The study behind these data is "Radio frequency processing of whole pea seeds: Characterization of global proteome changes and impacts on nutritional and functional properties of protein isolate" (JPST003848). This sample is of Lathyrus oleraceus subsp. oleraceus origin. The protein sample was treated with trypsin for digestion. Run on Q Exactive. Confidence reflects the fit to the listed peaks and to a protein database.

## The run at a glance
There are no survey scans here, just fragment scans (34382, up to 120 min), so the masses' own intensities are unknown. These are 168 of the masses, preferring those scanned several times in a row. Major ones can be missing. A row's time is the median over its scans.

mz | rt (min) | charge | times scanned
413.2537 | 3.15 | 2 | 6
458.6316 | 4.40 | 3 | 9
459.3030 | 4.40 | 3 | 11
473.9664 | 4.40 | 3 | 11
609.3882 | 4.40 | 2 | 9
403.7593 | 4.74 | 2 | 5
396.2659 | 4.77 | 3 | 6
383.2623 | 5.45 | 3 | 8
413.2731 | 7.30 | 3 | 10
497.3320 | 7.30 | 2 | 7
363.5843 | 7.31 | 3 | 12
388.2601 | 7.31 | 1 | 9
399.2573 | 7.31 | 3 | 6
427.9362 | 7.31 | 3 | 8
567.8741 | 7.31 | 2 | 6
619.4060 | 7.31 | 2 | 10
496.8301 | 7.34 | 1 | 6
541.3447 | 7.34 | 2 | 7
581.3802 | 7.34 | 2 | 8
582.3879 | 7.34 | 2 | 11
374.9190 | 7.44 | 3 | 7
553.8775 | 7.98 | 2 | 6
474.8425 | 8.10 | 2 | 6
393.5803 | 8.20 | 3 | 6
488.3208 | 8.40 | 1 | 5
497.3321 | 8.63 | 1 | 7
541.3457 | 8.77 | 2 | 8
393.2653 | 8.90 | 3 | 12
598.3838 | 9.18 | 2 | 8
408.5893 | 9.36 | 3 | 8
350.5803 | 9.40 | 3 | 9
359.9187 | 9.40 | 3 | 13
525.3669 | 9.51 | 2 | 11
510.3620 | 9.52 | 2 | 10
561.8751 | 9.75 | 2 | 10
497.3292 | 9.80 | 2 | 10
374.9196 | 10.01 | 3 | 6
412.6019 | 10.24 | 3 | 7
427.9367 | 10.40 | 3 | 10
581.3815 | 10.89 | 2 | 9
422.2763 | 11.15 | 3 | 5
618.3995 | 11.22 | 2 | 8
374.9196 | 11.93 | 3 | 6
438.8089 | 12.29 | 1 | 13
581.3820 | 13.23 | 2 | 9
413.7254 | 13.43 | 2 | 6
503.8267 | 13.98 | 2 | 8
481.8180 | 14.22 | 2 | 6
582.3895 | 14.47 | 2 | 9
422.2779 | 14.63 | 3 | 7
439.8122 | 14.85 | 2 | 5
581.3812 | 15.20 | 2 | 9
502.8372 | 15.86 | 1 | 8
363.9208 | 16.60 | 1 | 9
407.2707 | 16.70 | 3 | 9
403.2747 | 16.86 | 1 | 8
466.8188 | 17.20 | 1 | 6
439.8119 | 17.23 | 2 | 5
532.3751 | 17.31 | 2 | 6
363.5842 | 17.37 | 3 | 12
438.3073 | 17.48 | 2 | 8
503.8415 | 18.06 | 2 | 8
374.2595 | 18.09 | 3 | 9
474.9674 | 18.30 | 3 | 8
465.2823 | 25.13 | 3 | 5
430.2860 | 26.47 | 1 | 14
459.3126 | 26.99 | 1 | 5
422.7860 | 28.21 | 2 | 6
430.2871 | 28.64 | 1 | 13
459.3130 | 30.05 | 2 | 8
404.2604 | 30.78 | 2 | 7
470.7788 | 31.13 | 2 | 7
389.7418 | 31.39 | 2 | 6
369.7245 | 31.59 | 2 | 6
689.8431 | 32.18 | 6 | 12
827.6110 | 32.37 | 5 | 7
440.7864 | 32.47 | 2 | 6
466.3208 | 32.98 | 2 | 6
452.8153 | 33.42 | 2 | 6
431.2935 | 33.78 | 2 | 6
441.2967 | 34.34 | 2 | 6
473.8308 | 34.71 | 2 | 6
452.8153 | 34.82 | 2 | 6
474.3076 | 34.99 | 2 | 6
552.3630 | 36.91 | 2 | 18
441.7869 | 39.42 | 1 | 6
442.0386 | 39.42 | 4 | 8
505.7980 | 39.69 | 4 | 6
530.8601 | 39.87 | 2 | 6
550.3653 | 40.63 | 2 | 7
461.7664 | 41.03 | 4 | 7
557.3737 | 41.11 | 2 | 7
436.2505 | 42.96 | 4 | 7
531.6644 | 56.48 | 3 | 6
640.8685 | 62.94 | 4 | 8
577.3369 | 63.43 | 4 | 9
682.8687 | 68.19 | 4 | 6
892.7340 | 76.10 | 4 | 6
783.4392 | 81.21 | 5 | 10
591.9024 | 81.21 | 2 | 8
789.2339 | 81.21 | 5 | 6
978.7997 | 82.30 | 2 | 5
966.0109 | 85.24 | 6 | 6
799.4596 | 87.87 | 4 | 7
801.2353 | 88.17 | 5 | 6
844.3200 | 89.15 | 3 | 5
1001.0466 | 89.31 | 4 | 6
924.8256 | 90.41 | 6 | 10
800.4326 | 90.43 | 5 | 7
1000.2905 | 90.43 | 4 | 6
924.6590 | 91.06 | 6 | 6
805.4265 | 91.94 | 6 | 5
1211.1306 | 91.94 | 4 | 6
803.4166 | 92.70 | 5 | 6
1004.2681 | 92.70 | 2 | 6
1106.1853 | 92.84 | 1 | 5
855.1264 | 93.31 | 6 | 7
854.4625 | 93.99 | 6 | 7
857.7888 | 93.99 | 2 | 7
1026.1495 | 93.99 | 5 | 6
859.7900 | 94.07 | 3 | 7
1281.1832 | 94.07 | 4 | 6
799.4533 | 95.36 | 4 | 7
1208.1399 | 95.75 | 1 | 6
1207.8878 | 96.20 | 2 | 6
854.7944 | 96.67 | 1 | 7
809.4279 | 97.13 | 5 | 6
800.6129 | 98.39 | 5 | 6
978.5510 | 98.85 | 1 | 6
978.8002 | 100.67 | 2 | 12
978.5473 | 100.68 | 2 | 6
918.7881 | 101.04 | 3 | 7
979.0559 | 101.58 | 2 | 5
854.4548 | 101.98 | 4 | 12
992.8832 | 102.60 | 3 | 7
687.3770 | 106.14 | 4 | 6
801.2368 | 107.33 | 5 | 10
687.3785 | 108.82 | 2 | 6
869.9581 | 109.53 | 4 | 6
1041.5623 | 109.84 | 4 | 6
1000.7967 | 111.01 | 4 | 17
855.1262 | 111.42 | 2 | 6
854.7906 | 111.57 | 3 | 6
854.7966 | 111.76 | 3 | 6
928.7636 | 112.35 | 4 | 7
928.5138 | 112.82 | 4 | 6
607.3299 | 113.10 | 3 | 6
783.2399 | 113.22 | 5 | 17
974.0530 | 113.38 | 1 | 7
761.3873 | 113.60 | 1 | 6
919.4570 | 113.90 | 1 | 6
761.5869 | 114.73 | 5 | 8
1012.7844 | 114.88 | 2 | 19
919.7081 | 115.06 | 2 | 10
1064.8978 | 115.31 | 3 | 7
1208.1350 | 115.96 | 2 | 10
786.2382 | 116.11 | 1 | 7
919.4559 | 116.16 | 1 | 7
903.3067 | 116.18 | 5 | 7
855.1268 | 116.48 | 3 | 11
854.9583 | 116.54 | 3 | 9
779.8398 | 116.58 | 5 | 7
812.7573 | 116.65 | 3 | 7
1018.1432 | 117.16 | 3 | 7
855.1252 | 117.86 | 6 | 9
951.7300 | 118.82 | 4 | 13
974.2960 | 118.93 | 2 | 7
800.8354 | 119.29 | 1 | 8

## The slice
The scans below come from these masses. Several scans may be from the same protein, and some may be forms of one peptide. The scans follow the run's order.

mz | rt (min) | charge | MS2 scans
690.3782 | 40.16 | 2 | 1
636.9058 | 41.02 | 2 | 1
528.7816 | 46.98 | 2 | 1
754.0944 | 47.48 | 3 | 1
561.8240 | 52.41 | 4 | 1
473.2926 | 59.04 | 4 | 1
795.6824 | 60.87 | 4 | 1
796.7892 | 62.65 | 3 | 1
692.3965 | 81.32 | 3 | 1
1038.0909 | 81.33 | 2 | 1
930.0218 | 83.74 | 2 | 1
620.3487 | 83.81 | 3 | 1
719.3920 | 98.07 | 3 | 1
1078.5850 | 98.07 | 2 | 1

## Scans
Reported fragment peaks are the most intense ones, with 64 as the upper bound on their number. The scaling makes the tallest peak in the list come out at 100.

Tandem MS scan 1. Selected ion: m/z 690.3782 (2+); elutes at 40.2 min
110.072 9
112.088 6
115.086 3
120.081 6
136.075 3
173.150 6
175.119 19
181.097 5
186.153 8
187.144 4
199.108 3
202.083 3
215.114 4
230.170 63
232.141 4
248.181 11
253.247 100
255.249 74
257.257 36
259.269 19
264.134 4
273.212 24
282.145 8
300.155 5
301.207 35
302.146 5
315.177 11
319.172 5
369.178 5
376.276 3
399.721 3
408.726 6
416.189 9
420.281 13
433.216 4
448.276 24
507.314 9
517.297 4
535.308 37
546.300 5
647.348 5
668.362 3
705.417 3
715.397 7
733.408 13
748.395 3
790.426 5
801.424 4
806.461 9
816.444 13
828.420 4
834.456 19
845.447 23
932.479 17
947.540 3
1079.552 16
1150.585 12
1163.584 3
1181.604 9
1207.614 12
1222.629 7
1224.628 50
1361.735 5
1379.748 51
Ranked matches: {"(tmt)-AFSPTTINSGR": "almost certain"}
From: Protein transport protein Sec61 subunit alpha (KIW84_042921, A0A9D4XFV2)
Peak identities: y1 175.119; y2 232.141; y3 319.172; y4 433.216; y5 546.300; y6 647.348; y7 748.395; y8 845.447; y9 932.479; y10 1079.552; b1 301.207; b2 448.276; b3 535.308; b5 733.408; b6 834.456; b7 947.540; y2-NH3 215.114; y3-NH3 302.146; y4-NH3 416.189; y8-NH3 828.420; b3-H2O 517.297; b5-H2O 715.397; b6-H2O 816.444; a1 273.212; a2 420.281; a3 507.314; a5 705.417; a6 806.461; p 1379.748; int(PTT-H2O) 282.145; int(PTT) 300.155; imm R-NH3 112.088; imm F 120.081; cleaved tag 230.170

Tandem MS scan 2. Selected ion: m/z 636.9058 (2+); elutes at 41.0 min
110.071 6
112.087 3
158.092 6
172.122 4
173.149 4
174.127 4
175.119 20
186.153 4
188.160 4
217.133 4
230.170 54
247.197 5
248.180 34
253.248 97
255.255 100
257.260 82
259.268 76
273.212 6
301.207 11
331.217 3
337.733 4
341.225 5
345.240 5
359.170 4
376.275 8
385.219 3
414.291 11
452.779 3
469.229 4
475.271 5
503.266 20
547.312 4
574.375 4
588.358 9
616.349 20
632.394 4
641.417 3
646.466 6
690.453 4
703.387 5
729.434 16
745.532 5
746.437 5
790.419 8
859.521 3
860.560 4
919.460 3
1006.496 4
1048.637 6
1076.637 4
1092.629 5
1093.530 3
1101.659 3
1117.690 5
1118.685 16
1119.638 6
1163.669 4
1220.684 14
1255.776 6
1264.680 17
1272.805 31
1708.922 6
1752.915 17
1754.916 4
Ranked matches: {"(tmt)-ALLNGAQK(tmt)": "highly likely"}
From: Protein transport protein Sec61 subunit alpha (KIW84_042921, A0A9D4XFV2)
Peak identities: y1 376.275; y4 632.394; y5 746.437; y6 859.521; b1 301.207; b2 414.291; b4 641.417; a1 273.212; p 1272.805; cleaved tag 230.170

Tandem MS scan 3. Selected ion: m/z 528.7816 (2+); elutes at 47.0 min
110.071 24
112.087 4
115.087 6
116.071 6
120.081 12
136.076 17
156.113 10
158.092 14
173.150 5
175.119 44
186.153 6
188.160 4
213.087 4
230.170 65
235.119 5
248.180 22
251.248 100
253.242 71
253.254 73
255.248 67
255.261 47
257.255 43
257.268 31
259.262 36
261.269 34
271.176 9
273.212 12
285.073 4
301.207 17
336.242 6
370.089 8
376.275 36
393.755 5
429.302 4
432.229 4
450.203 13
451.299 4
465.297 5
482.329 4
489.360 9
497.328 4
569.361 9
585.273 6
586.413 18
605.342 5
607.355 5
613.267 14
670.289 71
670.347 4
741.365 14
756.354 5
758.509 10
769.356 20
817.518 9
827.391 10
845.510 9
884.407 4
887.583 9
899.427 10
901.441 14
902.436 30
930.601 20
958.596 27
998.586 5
Ranked matches: {"[+229.1629]-AC[+45.9877]YGVLR": "highly likely"}
From: 40S ribosomal protein S3-3, variant 2 (KIW84_063434, A0A9D4W8Y6)
Peak identities: y1 175.119; y5 607.355; y6 756.354; b1 301.207; b2 450.203; b3 613.267; b4 670.289; b5 769.356; y1-NH3 158.092; y2-NH3 271.176; a1 273.212; a3 585.273; a5 741.365; int(C[+45.9877]YG) 370.089; imm R-NH3 112.087; imm Y 136.076; cleaved tag 230.170

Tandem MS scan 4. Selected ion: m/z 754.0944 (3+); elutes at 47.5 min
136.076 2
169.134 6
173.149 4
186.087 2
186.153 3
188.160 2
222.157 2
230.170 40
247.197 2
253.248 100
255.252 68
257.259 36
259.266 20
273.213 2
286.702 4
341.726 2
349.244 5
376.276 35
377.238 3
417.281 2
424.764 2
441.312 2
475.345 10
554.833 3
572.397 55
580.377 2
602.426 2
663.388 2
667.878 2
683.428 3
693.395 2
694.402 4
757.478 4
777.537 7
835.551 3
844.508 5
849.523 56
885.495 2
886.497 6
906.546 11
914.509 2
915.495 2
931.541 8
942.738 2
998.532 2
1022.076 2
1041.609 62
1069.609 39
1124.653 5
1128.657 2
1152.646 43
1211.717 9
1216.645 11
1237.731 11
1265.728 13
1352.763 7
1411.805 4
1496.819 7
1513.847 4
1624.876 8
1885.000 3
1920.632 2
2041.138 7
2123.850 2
Ranked matches: {"(tmt)-FK(tmt)DGYM(ox)ISSGQPVK(tmt)": "almost certain"}
From: 40S ribosomal protein S3-3, variant 2 (KIW84_063434, A0A9D4W8Y6)
Peak identities: y1 376.276; y2 475.345; y3 572.397; y3++ 286.702; y5 757.478; y6 844.508; y7 931.541; b1 377.238; b3 849.523; b4 906.546; b5 1069.609; b6 1216.645; b13 1885.000; y4-NH3 683.428; y7-NH3 914.509; b6-CH4SO 1152.646; b7-CH4SO 1265.728; b8-CH4SO 1352.763; b10-CH4SO 1496.819; b11-CH4SO 1624.876; a1 349.244; a5 1041.609; imm Y 136.076; cleaved tag 230.170

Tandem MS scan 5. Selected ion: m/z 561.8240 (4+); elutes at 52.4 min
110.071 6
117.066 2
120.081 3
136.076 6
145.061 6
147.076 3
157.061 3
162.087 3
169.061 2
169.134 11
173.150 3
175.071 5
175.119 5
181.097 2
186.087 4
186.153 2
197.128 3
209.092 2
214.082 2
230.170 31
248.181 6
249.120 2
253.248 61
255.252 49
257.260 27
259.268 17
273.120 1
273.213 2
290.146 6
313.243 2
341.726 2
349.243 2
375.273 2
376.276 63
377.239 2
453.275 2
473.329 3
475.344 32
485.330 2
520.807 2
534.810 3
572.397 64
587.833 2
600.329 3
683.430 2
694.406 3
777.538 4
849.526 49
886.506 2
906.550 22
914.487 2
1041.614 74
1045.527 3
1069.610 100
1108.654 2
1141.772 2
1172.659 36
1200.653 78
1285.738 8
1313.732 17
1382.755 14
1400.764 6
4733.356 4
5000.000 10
Against scan 4, the neutral mass is about 15.99 Da lighter. Recurring here: that scan's b1, b3, b4, b5, y1, y2 and y3. Shifted by that mass: that scan's b6 to 1200.653.
Ranked matches: {"(tmt)-FK(tmt)DGYMISSGQPVK(tmt)": "almost certain"}
From: 40S ribosomal protein S3-3, variant 2 (KIW84_063434, A0A9D4W8Y6)
Peak identities: y1 376.276; y2 475.344; y3 572.397; b1 377.239; b3 849.526; b4 906.550; b5 1069.610; b6 1200.653; b7 1313.732; b8 1400.764; y4-NH3 683.430; b8-H2O 1382.755; a1 349.243; a5 1041.614; a6 1172.659; a7 1285.738; int(SG-CO) 117.066; int(SG) 145.061; int(SS-CO) 147.076; int(SS-H2O) 157.061; int(PV-CO) 169.134; int(SS) 175.071; int(GQ) 186.087; int(PV) 197.128; int(SGQ) 273.120; imm F 120.081; imm Y 136.076; cleaved tag 230.170

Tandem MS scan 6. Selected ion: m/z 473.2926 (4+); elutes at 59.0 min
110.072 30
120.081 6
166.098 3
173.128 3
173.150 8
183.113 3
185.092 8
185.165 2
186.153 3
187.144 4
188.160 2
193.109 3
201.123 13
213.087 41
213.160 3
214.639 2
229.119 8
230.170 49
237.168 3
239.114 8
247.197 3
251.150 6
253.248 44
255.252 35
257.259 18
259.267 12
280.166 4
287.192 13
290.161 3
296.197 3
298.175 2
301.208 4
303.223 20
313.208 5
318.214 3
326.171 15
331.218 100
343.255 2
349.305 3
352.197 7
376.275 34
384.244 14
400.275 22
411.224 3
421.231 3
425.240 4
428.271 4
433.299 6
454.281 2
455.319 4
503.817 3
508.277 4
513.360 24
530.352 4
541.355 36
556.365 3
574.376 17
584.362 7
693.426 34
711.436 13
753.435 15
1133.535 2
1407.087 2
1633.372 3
Ranked matches: {"(tmt)-TPLPDIVTIHTPK(tmt)": "almost certain"}
From: 40S ribosomal protein S3-3, variant 2 (KIW84_063434, A0A9D4W8Y6)
Peak identities: y1 376.275; y2++ 237.168; y3 574.376; y4 711.436; b1 331.218; b2 428.271; b3 541.355; b5 753.435; y2-H2O 455.319; y3-H2O 556.365; y4-H2O 693.426; y6-H2O++ 454.281; y7-H2O++ 503.817; a1 303.223; a2 400.275; a3 513.360; int(VT-CO) 173.128; int(VT-H2O) 183.113; int(PD-CO) 185.092; int(IV-CO) 185.165; int(VT) 201.123; int(PD) 213.087; int(IV) 213.160; int(DI) 229.119; int(HT) 239.114; int(IH) 251.150; int(LPD) 326.171; int(TIH) 352.197; int(PDIV) 425.240; imm H 110.072; cleaved tag 230.170

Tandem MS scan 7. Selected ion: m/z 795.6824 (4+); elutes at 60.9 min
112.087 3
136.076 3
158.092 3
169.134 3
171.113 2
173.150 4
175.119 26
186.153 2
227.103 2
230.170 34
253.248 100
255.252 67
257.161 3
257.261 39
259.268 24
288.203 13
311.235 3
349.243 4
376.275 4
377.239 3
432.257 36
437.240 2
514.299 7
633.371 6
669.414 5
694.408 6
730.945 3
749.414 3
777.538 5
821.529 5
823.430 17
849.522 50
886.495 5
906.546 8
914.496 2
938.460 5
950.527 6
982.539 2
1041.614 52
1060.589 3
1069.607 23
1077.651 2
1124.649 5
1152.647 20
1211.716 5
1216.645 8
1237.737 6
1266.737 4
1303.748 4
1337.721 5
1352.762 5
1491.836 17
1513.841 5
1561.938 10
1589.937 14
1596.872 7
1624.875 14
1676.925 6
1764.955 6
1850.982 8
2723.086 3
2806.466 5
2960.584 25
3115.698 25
Compared with scan 4, this peptide measures about 919.44 Da heavier. Shared peaks include that scan's b1, b3, b4, b5 and b6. Moved by the same mass: that scan's y3 to 1491.836 (y11 here), y5 to 1676.925 (y13 here), y7 to 1850.982 (y15 here).
Ranked matches: {"(tmt)-FK(tmt)DGYM(ox)ISSGQPVK(tmt)DYIDSAVR": "almost certain"}
From: 40S ribosomal protein S3-3, variant 2 (KIW84_063434, A0A9D4W8Y6)
Peak identities: y1 175.119; y4 432.257; y7 823.430; y8 938.460; y11 1491.836; y13 1676.925; y15 1850.982; y16++ 982.539; b1 377.239; b3 849.522; b4 906.546; b5 1069.607; b6 1216.645; y1-NH3 158.092; y2-NH3 257.161; b6-CH4SO 1152.647; b8-CH4SO 1352.762; b11-CH4SO 1624.875; a1 349.243; a3 821.529; a5 1041.614; int(PVK(tmt)D) 669.414; imm R-NH3 112.087; imm Y 136.076; cleaved tag 230.170

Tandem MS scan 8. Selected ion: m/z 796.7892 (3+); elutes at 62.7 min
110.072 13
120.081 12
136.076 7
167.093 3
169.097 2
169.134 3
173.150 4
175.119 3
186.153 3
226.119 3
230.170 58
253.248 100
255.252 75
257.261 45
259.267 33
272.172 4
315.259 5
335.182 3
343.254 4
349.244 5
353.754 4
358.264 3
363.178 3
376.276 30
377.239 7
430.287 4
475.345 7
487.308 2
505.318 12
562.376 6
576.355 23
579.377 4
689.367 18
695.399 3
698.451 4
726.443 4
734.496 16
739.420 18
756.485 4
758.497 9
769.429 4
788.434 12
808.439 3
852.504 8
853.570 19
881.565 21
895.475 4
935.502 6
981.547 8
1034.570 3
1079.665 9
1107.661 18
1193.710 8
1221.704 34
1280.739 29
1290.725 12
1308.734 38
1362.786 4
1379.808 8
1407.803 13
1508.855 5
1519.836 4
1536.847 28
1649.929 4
Ranked matches: {"(tmt)-FK(tmt)FPENSVELYAEK(tmt)": "almost certain"}
From: 40S ribosomal protein S3-3, variant 2 (KIW84_063434, A0A9D4W8Y6)
Peak identities: y1 376.276; y2 505.318; y3 576.355; y4 739.420; y5 852.504; y6 981.547; b1 377.239; b2 734.496; b3 881.565; b5 1107.661; b6 1221.704; b7 1308.734; b8 1407.803; b9 1536.847; b10 1649.929; y1-H2O 358.264; y2-H2O 487.308; b7-H2O 1290.725; b8-H2O++ 695.399; a1 349.244; a3 853.570; a5 1079.665; a6 1193.710; a7 1280.739; a8 1379.808; a9 1508.855; imm F 120.081; imm Y 136.076; cleaved tag 230.170

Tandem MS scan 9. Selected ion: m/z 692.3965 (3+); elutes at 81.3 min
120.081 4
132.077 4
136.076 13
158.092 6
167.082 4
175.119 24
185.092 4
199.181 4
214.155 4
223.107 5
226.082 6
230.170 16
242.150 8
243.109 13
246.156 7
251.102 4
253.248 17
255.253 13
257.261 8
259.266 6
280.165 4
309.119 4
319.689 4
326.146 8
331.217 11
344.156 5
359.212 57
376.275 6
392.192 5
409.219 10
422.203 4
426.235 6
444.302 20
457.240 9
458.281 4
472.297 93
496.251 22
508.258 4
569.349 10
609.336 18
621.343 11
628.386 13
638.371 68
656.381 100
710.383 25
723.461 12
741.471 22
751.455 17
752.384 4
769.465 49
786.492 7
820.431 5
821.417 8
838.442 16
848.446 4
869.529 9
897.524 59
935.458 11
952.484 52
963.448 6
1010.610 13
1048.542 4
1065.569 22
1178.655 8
Ranked matches: {"(tmt)-EIPSLQLINQTLSYAR": "almost certain"}
From: 26S proteasome non-ATPase regulatory subunit 8 A (KIW84_060552, A0A9D5A2Z4)
Peak identities: y1 175.119; y2 246.156; y3 409.219; y4 496.251; y5 609.336; y6 710.383; y7 838.442; y8 952.484; y9 1065.569; y10 1178.655; b1 359.212; b2 472.297; b3 569.349; b4 656.381; b5 769.465; b6 897.524; b7 1010.610; y1-NH3 158.092; y3-NH3 392.192; y7-H2O 820.431; y7-NH3 821.417; y8-NH3 935.458; y9-NH3 1048.542; b4-H2O 638.371; b5-H2O 751.455; a1 331.217; a2 444.302; a4 628.386; a5 741.471; a6 869.529; int(PS-H2O) 167.082; int(PS) 185.092; int(LQ-CO) 214.155; int(SY-CO) 223.107; int(LQ) 242.150; int(NQ) 243.109; int(SY) 251.102; int(NQT-H2O) 326.146; int(NQT) 344.156; int(PSLQ) 426.235; int(INQT) 457.240; imm Y 136.076; cleaved tag 230.170

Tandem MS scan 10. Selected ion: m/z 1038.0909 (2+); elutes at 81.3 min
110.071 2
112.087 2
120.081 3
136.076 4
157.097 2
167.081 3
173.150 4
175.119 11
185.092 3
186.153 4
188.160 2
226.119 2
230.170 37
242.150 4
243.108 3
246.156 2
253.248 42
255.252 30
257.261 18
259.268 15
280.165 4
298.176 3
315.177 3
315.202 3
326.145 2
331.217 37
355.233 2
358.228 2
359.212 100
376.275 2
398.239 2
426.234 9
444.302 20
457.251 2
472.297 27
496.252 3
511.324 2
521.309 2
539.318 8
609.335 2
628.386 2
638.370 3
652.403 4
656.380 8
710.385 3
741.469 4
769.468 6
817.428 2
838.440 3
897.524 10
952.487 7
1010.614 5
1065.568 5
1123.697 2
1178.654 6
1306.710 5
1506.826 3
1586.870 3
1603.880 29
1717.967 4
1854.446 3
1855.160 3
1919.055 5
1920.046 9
The same neutral mass as scan 9, at another charge and at about the same time. The peaks in common include scan 9's y2, y4, y5, y6, y7, y8, y9 and y10.
Ranked matches: {"(tmt)-EIPSLQLINQTLSYAR": "almost certain"}
From: 26S proteasome non-ATPase regulatory subunit 8 A (KIW84_060552, A0A9D5A2Z4)
Peak identities: y1 175.119; y2 246.156; y4 496.252; y5 609.335; y6 710.385; y7 838.440; y8 952.487; y9 1065.568; y10 1178.654; y11 1306.710; y13 1506.826; y14 1603.880; b1 359.212; b2 472.297; b4 656.380; b5 769.468; b6 897.524; b7 1010.614; b8 1123.697; b4-H2O 638.370; a1 331.217; a2 444.302; a4 628.386; a5 741.469; int(PS-CO) 157.097; int(PS-H2O) 167.081; int(PS) 185.092; int(LQ) 242.150; int(NQ) 243.108; int(IPS-H2O) 280.165; int(IPS) 298.176; int(LQL) 355.233; int(PSLQ) 426.234; int(PSLQL) 539.318; int(PSLQLI) 652.403; imm R-NH3 112.087; imm Y 136.076; cleaved tag 230.170

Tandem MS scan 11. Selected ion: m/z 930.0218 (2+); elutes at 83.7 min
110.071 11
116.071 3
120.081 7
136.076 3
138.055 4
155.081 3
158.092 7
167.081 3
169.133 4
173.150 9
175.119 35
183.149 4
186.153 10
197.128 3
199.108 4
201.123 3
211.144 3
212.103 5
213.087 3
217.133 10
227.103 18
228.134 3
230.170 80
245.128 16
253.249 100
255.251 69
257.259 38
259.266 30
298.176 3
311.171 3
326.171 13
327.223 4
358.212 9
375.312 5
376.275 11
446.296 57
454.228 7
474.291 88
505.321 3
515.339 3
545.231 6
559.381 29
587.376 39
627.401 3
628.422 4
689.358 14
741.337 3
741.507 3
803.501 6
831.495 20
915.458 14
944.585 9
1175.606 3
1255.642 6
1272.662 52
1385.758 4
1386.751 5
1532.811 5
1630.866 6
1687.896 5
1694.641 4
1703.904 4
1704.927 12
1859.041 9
Ranked matches: {"(tmt)-PFLPFLPEVQTADR": "almost certain"}
From: Protein transport protein Sec61 subunit alpha (KIW84_042921, A0A9D4XFV2)
Peak identities: y1 175.119; y6 689.358; y8 915.458; y10 1175.606; y11 1272.662; y13 1532.811; b1 327.223; b2 474.291; b3 587.376; b5 831.495; b6 944.585; y1-NH3 158.092; y11-NH3 1255.642; a2 446.296; a3 559.381; a5 803.501; int(LP-CO) 183.149; int(PE-CO) 199.108; int(LP) 211.144; int(PF-CO) 217.133; int(PE) 227.103; int(VQ) 228.134; int(PF) 245.128; int(PEV) 326.171; int(FLP) 358.212; int(PEVQ) 454.228; imm F 120.081; cleaved tag 230.170

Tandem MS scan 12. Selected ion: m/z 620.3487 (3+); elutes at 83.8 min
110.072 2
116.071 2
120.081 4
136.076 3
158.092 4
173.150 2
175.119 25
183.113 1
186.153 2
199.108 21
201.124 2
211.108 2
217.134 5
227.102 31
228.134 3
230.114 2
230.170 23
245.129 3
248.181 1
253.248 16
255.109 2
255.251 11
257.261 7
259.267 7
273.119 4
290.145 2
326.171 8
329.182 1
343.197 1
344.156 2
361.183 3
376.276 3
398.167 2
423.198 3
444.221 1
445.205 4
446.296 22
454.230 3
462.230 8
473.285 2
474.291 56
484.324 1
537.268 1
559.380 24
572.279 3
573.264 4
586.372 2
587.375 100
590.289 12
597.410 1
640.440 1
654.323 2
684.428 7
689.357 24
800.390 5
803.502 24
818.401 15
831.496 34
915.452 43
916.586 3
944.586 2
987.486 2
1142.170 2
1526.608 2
The same neutral mass as scan 11, in a different charge state and at about the same time. Recurring here: scan 11's b2, b3, b5, b6, y1, y6 and y8.
Ranked matches: {"(tmt)-PFLPFLPEVQTADR": "almost certain"}
From: Protein transport protein Sec61 subunit alpha (KIW84_042921, A0A9D4XFV2)
Peak identities: y1 175.119; y2 290.145; y3 361.183; y4 462.230; y5 590.289; y6 689.357; y7 818.401; y8 915.452; b2 474.291; b3 587.375; b4 684.428; b5 831.496; b6 944.586; y1-NH3 158.092; y2-NH3 273.119; y3-NH3 344.156; y4-H2O 444.221; y4-NH3 445.205; y5-H2O 572.279; y5-NH3 573.264; y7-H2O 800.390; a2 446.296; a3 559.380; a5 803.502; a6 916.586; int(PE-CO) 199.108; int(PF-CO) 217.134; int(PE) 227.102; int(VQ) 228.134; int(QT) 230.114; int(PF) 245.129; int(PEV) 326.171; int(VQT) 329.182; int(PEVQ) 454.230; imm F 120.081; cleaved tag 230.170

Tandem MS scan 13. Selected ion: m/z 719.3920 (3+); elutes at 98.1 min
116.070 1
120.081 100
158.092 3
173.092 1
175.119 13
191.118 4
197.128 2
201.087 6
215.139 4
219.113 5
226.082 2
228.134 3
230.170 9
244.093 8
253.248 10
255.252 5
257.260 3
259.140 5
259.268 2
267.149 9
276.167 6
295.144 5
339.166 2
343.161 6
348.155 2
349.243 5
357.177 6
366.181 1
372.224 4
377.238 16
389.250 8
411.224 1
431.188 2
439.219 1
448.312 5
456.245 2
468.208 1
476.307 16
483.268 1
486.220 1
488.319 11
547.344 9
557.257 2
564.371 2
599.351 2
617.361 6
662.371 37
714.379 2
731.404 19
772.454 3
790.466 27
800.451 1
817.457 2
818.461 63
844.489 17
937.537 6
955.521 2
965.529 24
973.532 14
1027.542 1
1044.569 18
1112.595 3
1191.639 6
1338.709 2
Ranked matches: {"(tmt)-FVADGVFFAELNEVLTR": "almost certain"}
From: 40S ribosomal protein S3-3, variant 2 (KIW84_063434, A0A9D4W8Y6)
Peak identities: y1 175.119; y2 276.167; y3 389.250; y4 488.319; y5 617.361; y6 731.404; y7 844.489; y8 973.532; y9 1044.569; y10 1191.639; y11 1338.709; b1 377.238; b2 476.307; b3 547.344; b4 662.371; b6 818.461; b7 965.529; b8 1112.595; y1-NH3 158.092; y2-NH3 259.140; y3-NH3 372.224; y5-H2O 599.351; y6-NH3 714.379; y8-H2O 955.521; y9-NH3 1027.542; b6-H2O 800.451; a1 349.243; a2 448.312; a6 790.466; a7 937.537; int(AE-CO) 173.092; int(FA-CO) 191.118; int(LT-H2O) 197.128; int(AE) 201.087; int(LT) 215.139; int(FA) 219.113; int(NE-H2O) 226.082; int(LN) 228.134; int(NE) 244.093; int(FF-CO) 267.149; int(FF) 295.144; int(ELN-H2O) 339.166; int(NEV) 343.161; int(FAE) 348.155; int(ELN) 357.177; int(FFA) 366.181; int(LNEV) 456.245; int(ELNE) 486.220; imm F 120.081; cleaved tag 230.170

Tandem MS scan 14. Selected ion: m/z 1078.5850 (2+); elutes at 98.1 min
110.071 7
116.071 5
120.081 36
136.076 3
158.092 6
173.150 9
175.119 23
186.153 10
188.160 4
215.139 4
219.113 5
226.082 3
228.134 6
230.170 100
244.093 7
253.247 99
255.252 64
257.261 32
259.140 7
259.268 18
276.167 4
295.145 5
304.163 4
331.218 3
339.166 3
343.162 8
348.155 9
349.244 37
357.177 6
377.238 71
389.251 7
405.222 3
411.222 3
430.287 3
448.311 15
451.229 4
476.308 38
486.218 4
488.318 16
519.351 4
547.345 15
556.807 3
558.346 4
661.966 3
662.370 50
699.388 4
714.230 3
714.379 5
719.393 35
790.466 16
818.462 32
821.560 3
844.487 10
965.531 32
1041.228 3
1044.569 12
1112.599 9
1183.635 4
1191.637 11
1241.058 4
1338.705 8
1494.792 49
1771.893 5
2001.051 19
The same neutral mass as scan 13, in a different charge state and at about the same time. The peaks in common include that scan's y1, y2, y3, y4, y7, y9, y10 and y11.
Ranked matches: {"(tmt)-FVADGVFFAELNEVLTR": "almost certain"}
From: 40S ribosomal protein S3-3, variant 2 (KIW84_063434, A0A9D4W8Y6)
Peak identities: y1 175.119; y2 276.167; y3 389.251; y4 488.318; y7 844.487; y9 1044.569; y10 1191.637; y11 1338.705; y13 1494.792; b1 377.238; b2 476.308; b3 547.345; b4 662.370; b5 719.393; b6 818.462; b7 965.531; b8 1112.599; b9 1183.635; y1-NH3 158.092; y2-NH3 259.140; y6-NH3 714.379; a1 349.244; a2 448.311; a3 519.351; a6 790.466; int(LT) 215.139; int(FA) 219.113; int(NE-H2O) 226.082; int(LN) 228.134; int(NE) 244.093; int(FF) 295.145; int(GVF) 304.163; int(ELN-H2O) 339.166; int(NEV) 343.162; int(FAE) 348.155; int(ELN) 357.177; int(ELNE) 486.218; imm F 120.081; cleaved tag 230.170

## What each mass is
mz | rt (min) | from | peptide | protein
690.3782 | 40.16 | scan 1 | (tmt)-AFSPTTINSGR | Protein transport protein Sec61 subunit alpha (A0A9D4XFV2)
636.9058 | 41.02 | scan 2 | (tmt)-ALLNGAQK(tmt) | Protein transport protein Sec61 subunit alpha (A0A9D4XFV2)
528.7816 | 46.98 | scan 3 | [+229.1629]-AC[+45.9877]YGVLR | 40S ribosomal protein S3-3, variant 2 (A0A9D4W8Y6)
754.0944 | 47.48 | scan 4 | (tmt)-FK(tmt)DGYM(ox)ISSGQPVK(tmt) | 40S ribosomal protein S3-3, variant 2 (A0A9D4W8Y6)
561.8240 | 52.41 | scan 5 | (tmt)-FK(tmt)DGYMISSGQPVK(tmt) | 40S ribosomal protein S3-3, variant 2 (A0A9D4W8Y6)
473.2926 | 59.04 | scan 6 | (tmt)-TPLPDIVTIHTPK(tmt) | 40S ribosomal protein S3-3, variant 2 (A0A9D4W8Y6)
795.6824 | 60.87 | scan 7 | (tmt)-FK(tmt)DGYM(ox)ISSGQPVK(tmt)DYIDSAVR | 40S ribosomal protein S3-3, variant 2 (A0A9D4W8Y6)
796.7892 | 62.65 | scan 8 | (tmt)-FK(tmt)FPENSVELYAEK(tmt) | 40S ribosomal protein S3-3, variant 2 (A0A9D4W8Y6)
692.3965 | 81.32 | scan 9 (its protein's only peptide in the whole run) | (tmt)-EIPSLQLINQTLSYAR | 26S proteasome non-ATPase regulatory subunit 8 A (A0A9D5A2Z4) (rests on one peptide)
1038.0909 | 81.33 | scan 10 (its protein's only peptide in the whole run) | (tmt)-EIPSLQLINQTLSYAR | 26S proteasome non-ATPase regulatory subunit 8 A (A0A9D5A2Z4) (rests on one peptide)
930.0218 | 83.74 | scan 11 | (tmt)-PFLPFLPEVQTADR | Protein transport protein Sec61 subunit alpha (A0A9D4XFV2)
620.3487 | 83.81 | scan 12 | (tmt)-PFLPFLPEVQTADR | Protein transport protein Sec61 subunit alpha (A0A9D4XFV2)
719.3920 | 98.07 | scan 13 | (tmt)-FVADGVFFAELNEVLTR | 40S ribosomal protein S3-3, variant 2 (A0A9D4W8Y6)
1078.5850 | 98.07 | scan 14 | (tmt)-FVADGVFFAELNEVLTR | 40S ribosomal protein S3-3, variant 2 (A0A9D4W8Y6)

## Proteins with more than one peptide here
- Scans 1, 2, 11 and 12: 3 peptides of Protein transport protein Sec61 subunit alpha (KIW84_042921, A0A9D4XFV2). These scans cover residues 13-26, 113-120 and 198-208 of its 476 residues.
- Scans 3, 4, 5, 6, 7, 8, 13 and 14: 6 peptides of 40S ribosomal protein S3-3, variant 2 (KIW84_063434, A0A9D4W8Y6). These scans cover residues 11-27, 77-90, 118-124, 152-173 and 202-214 of its 239 residues.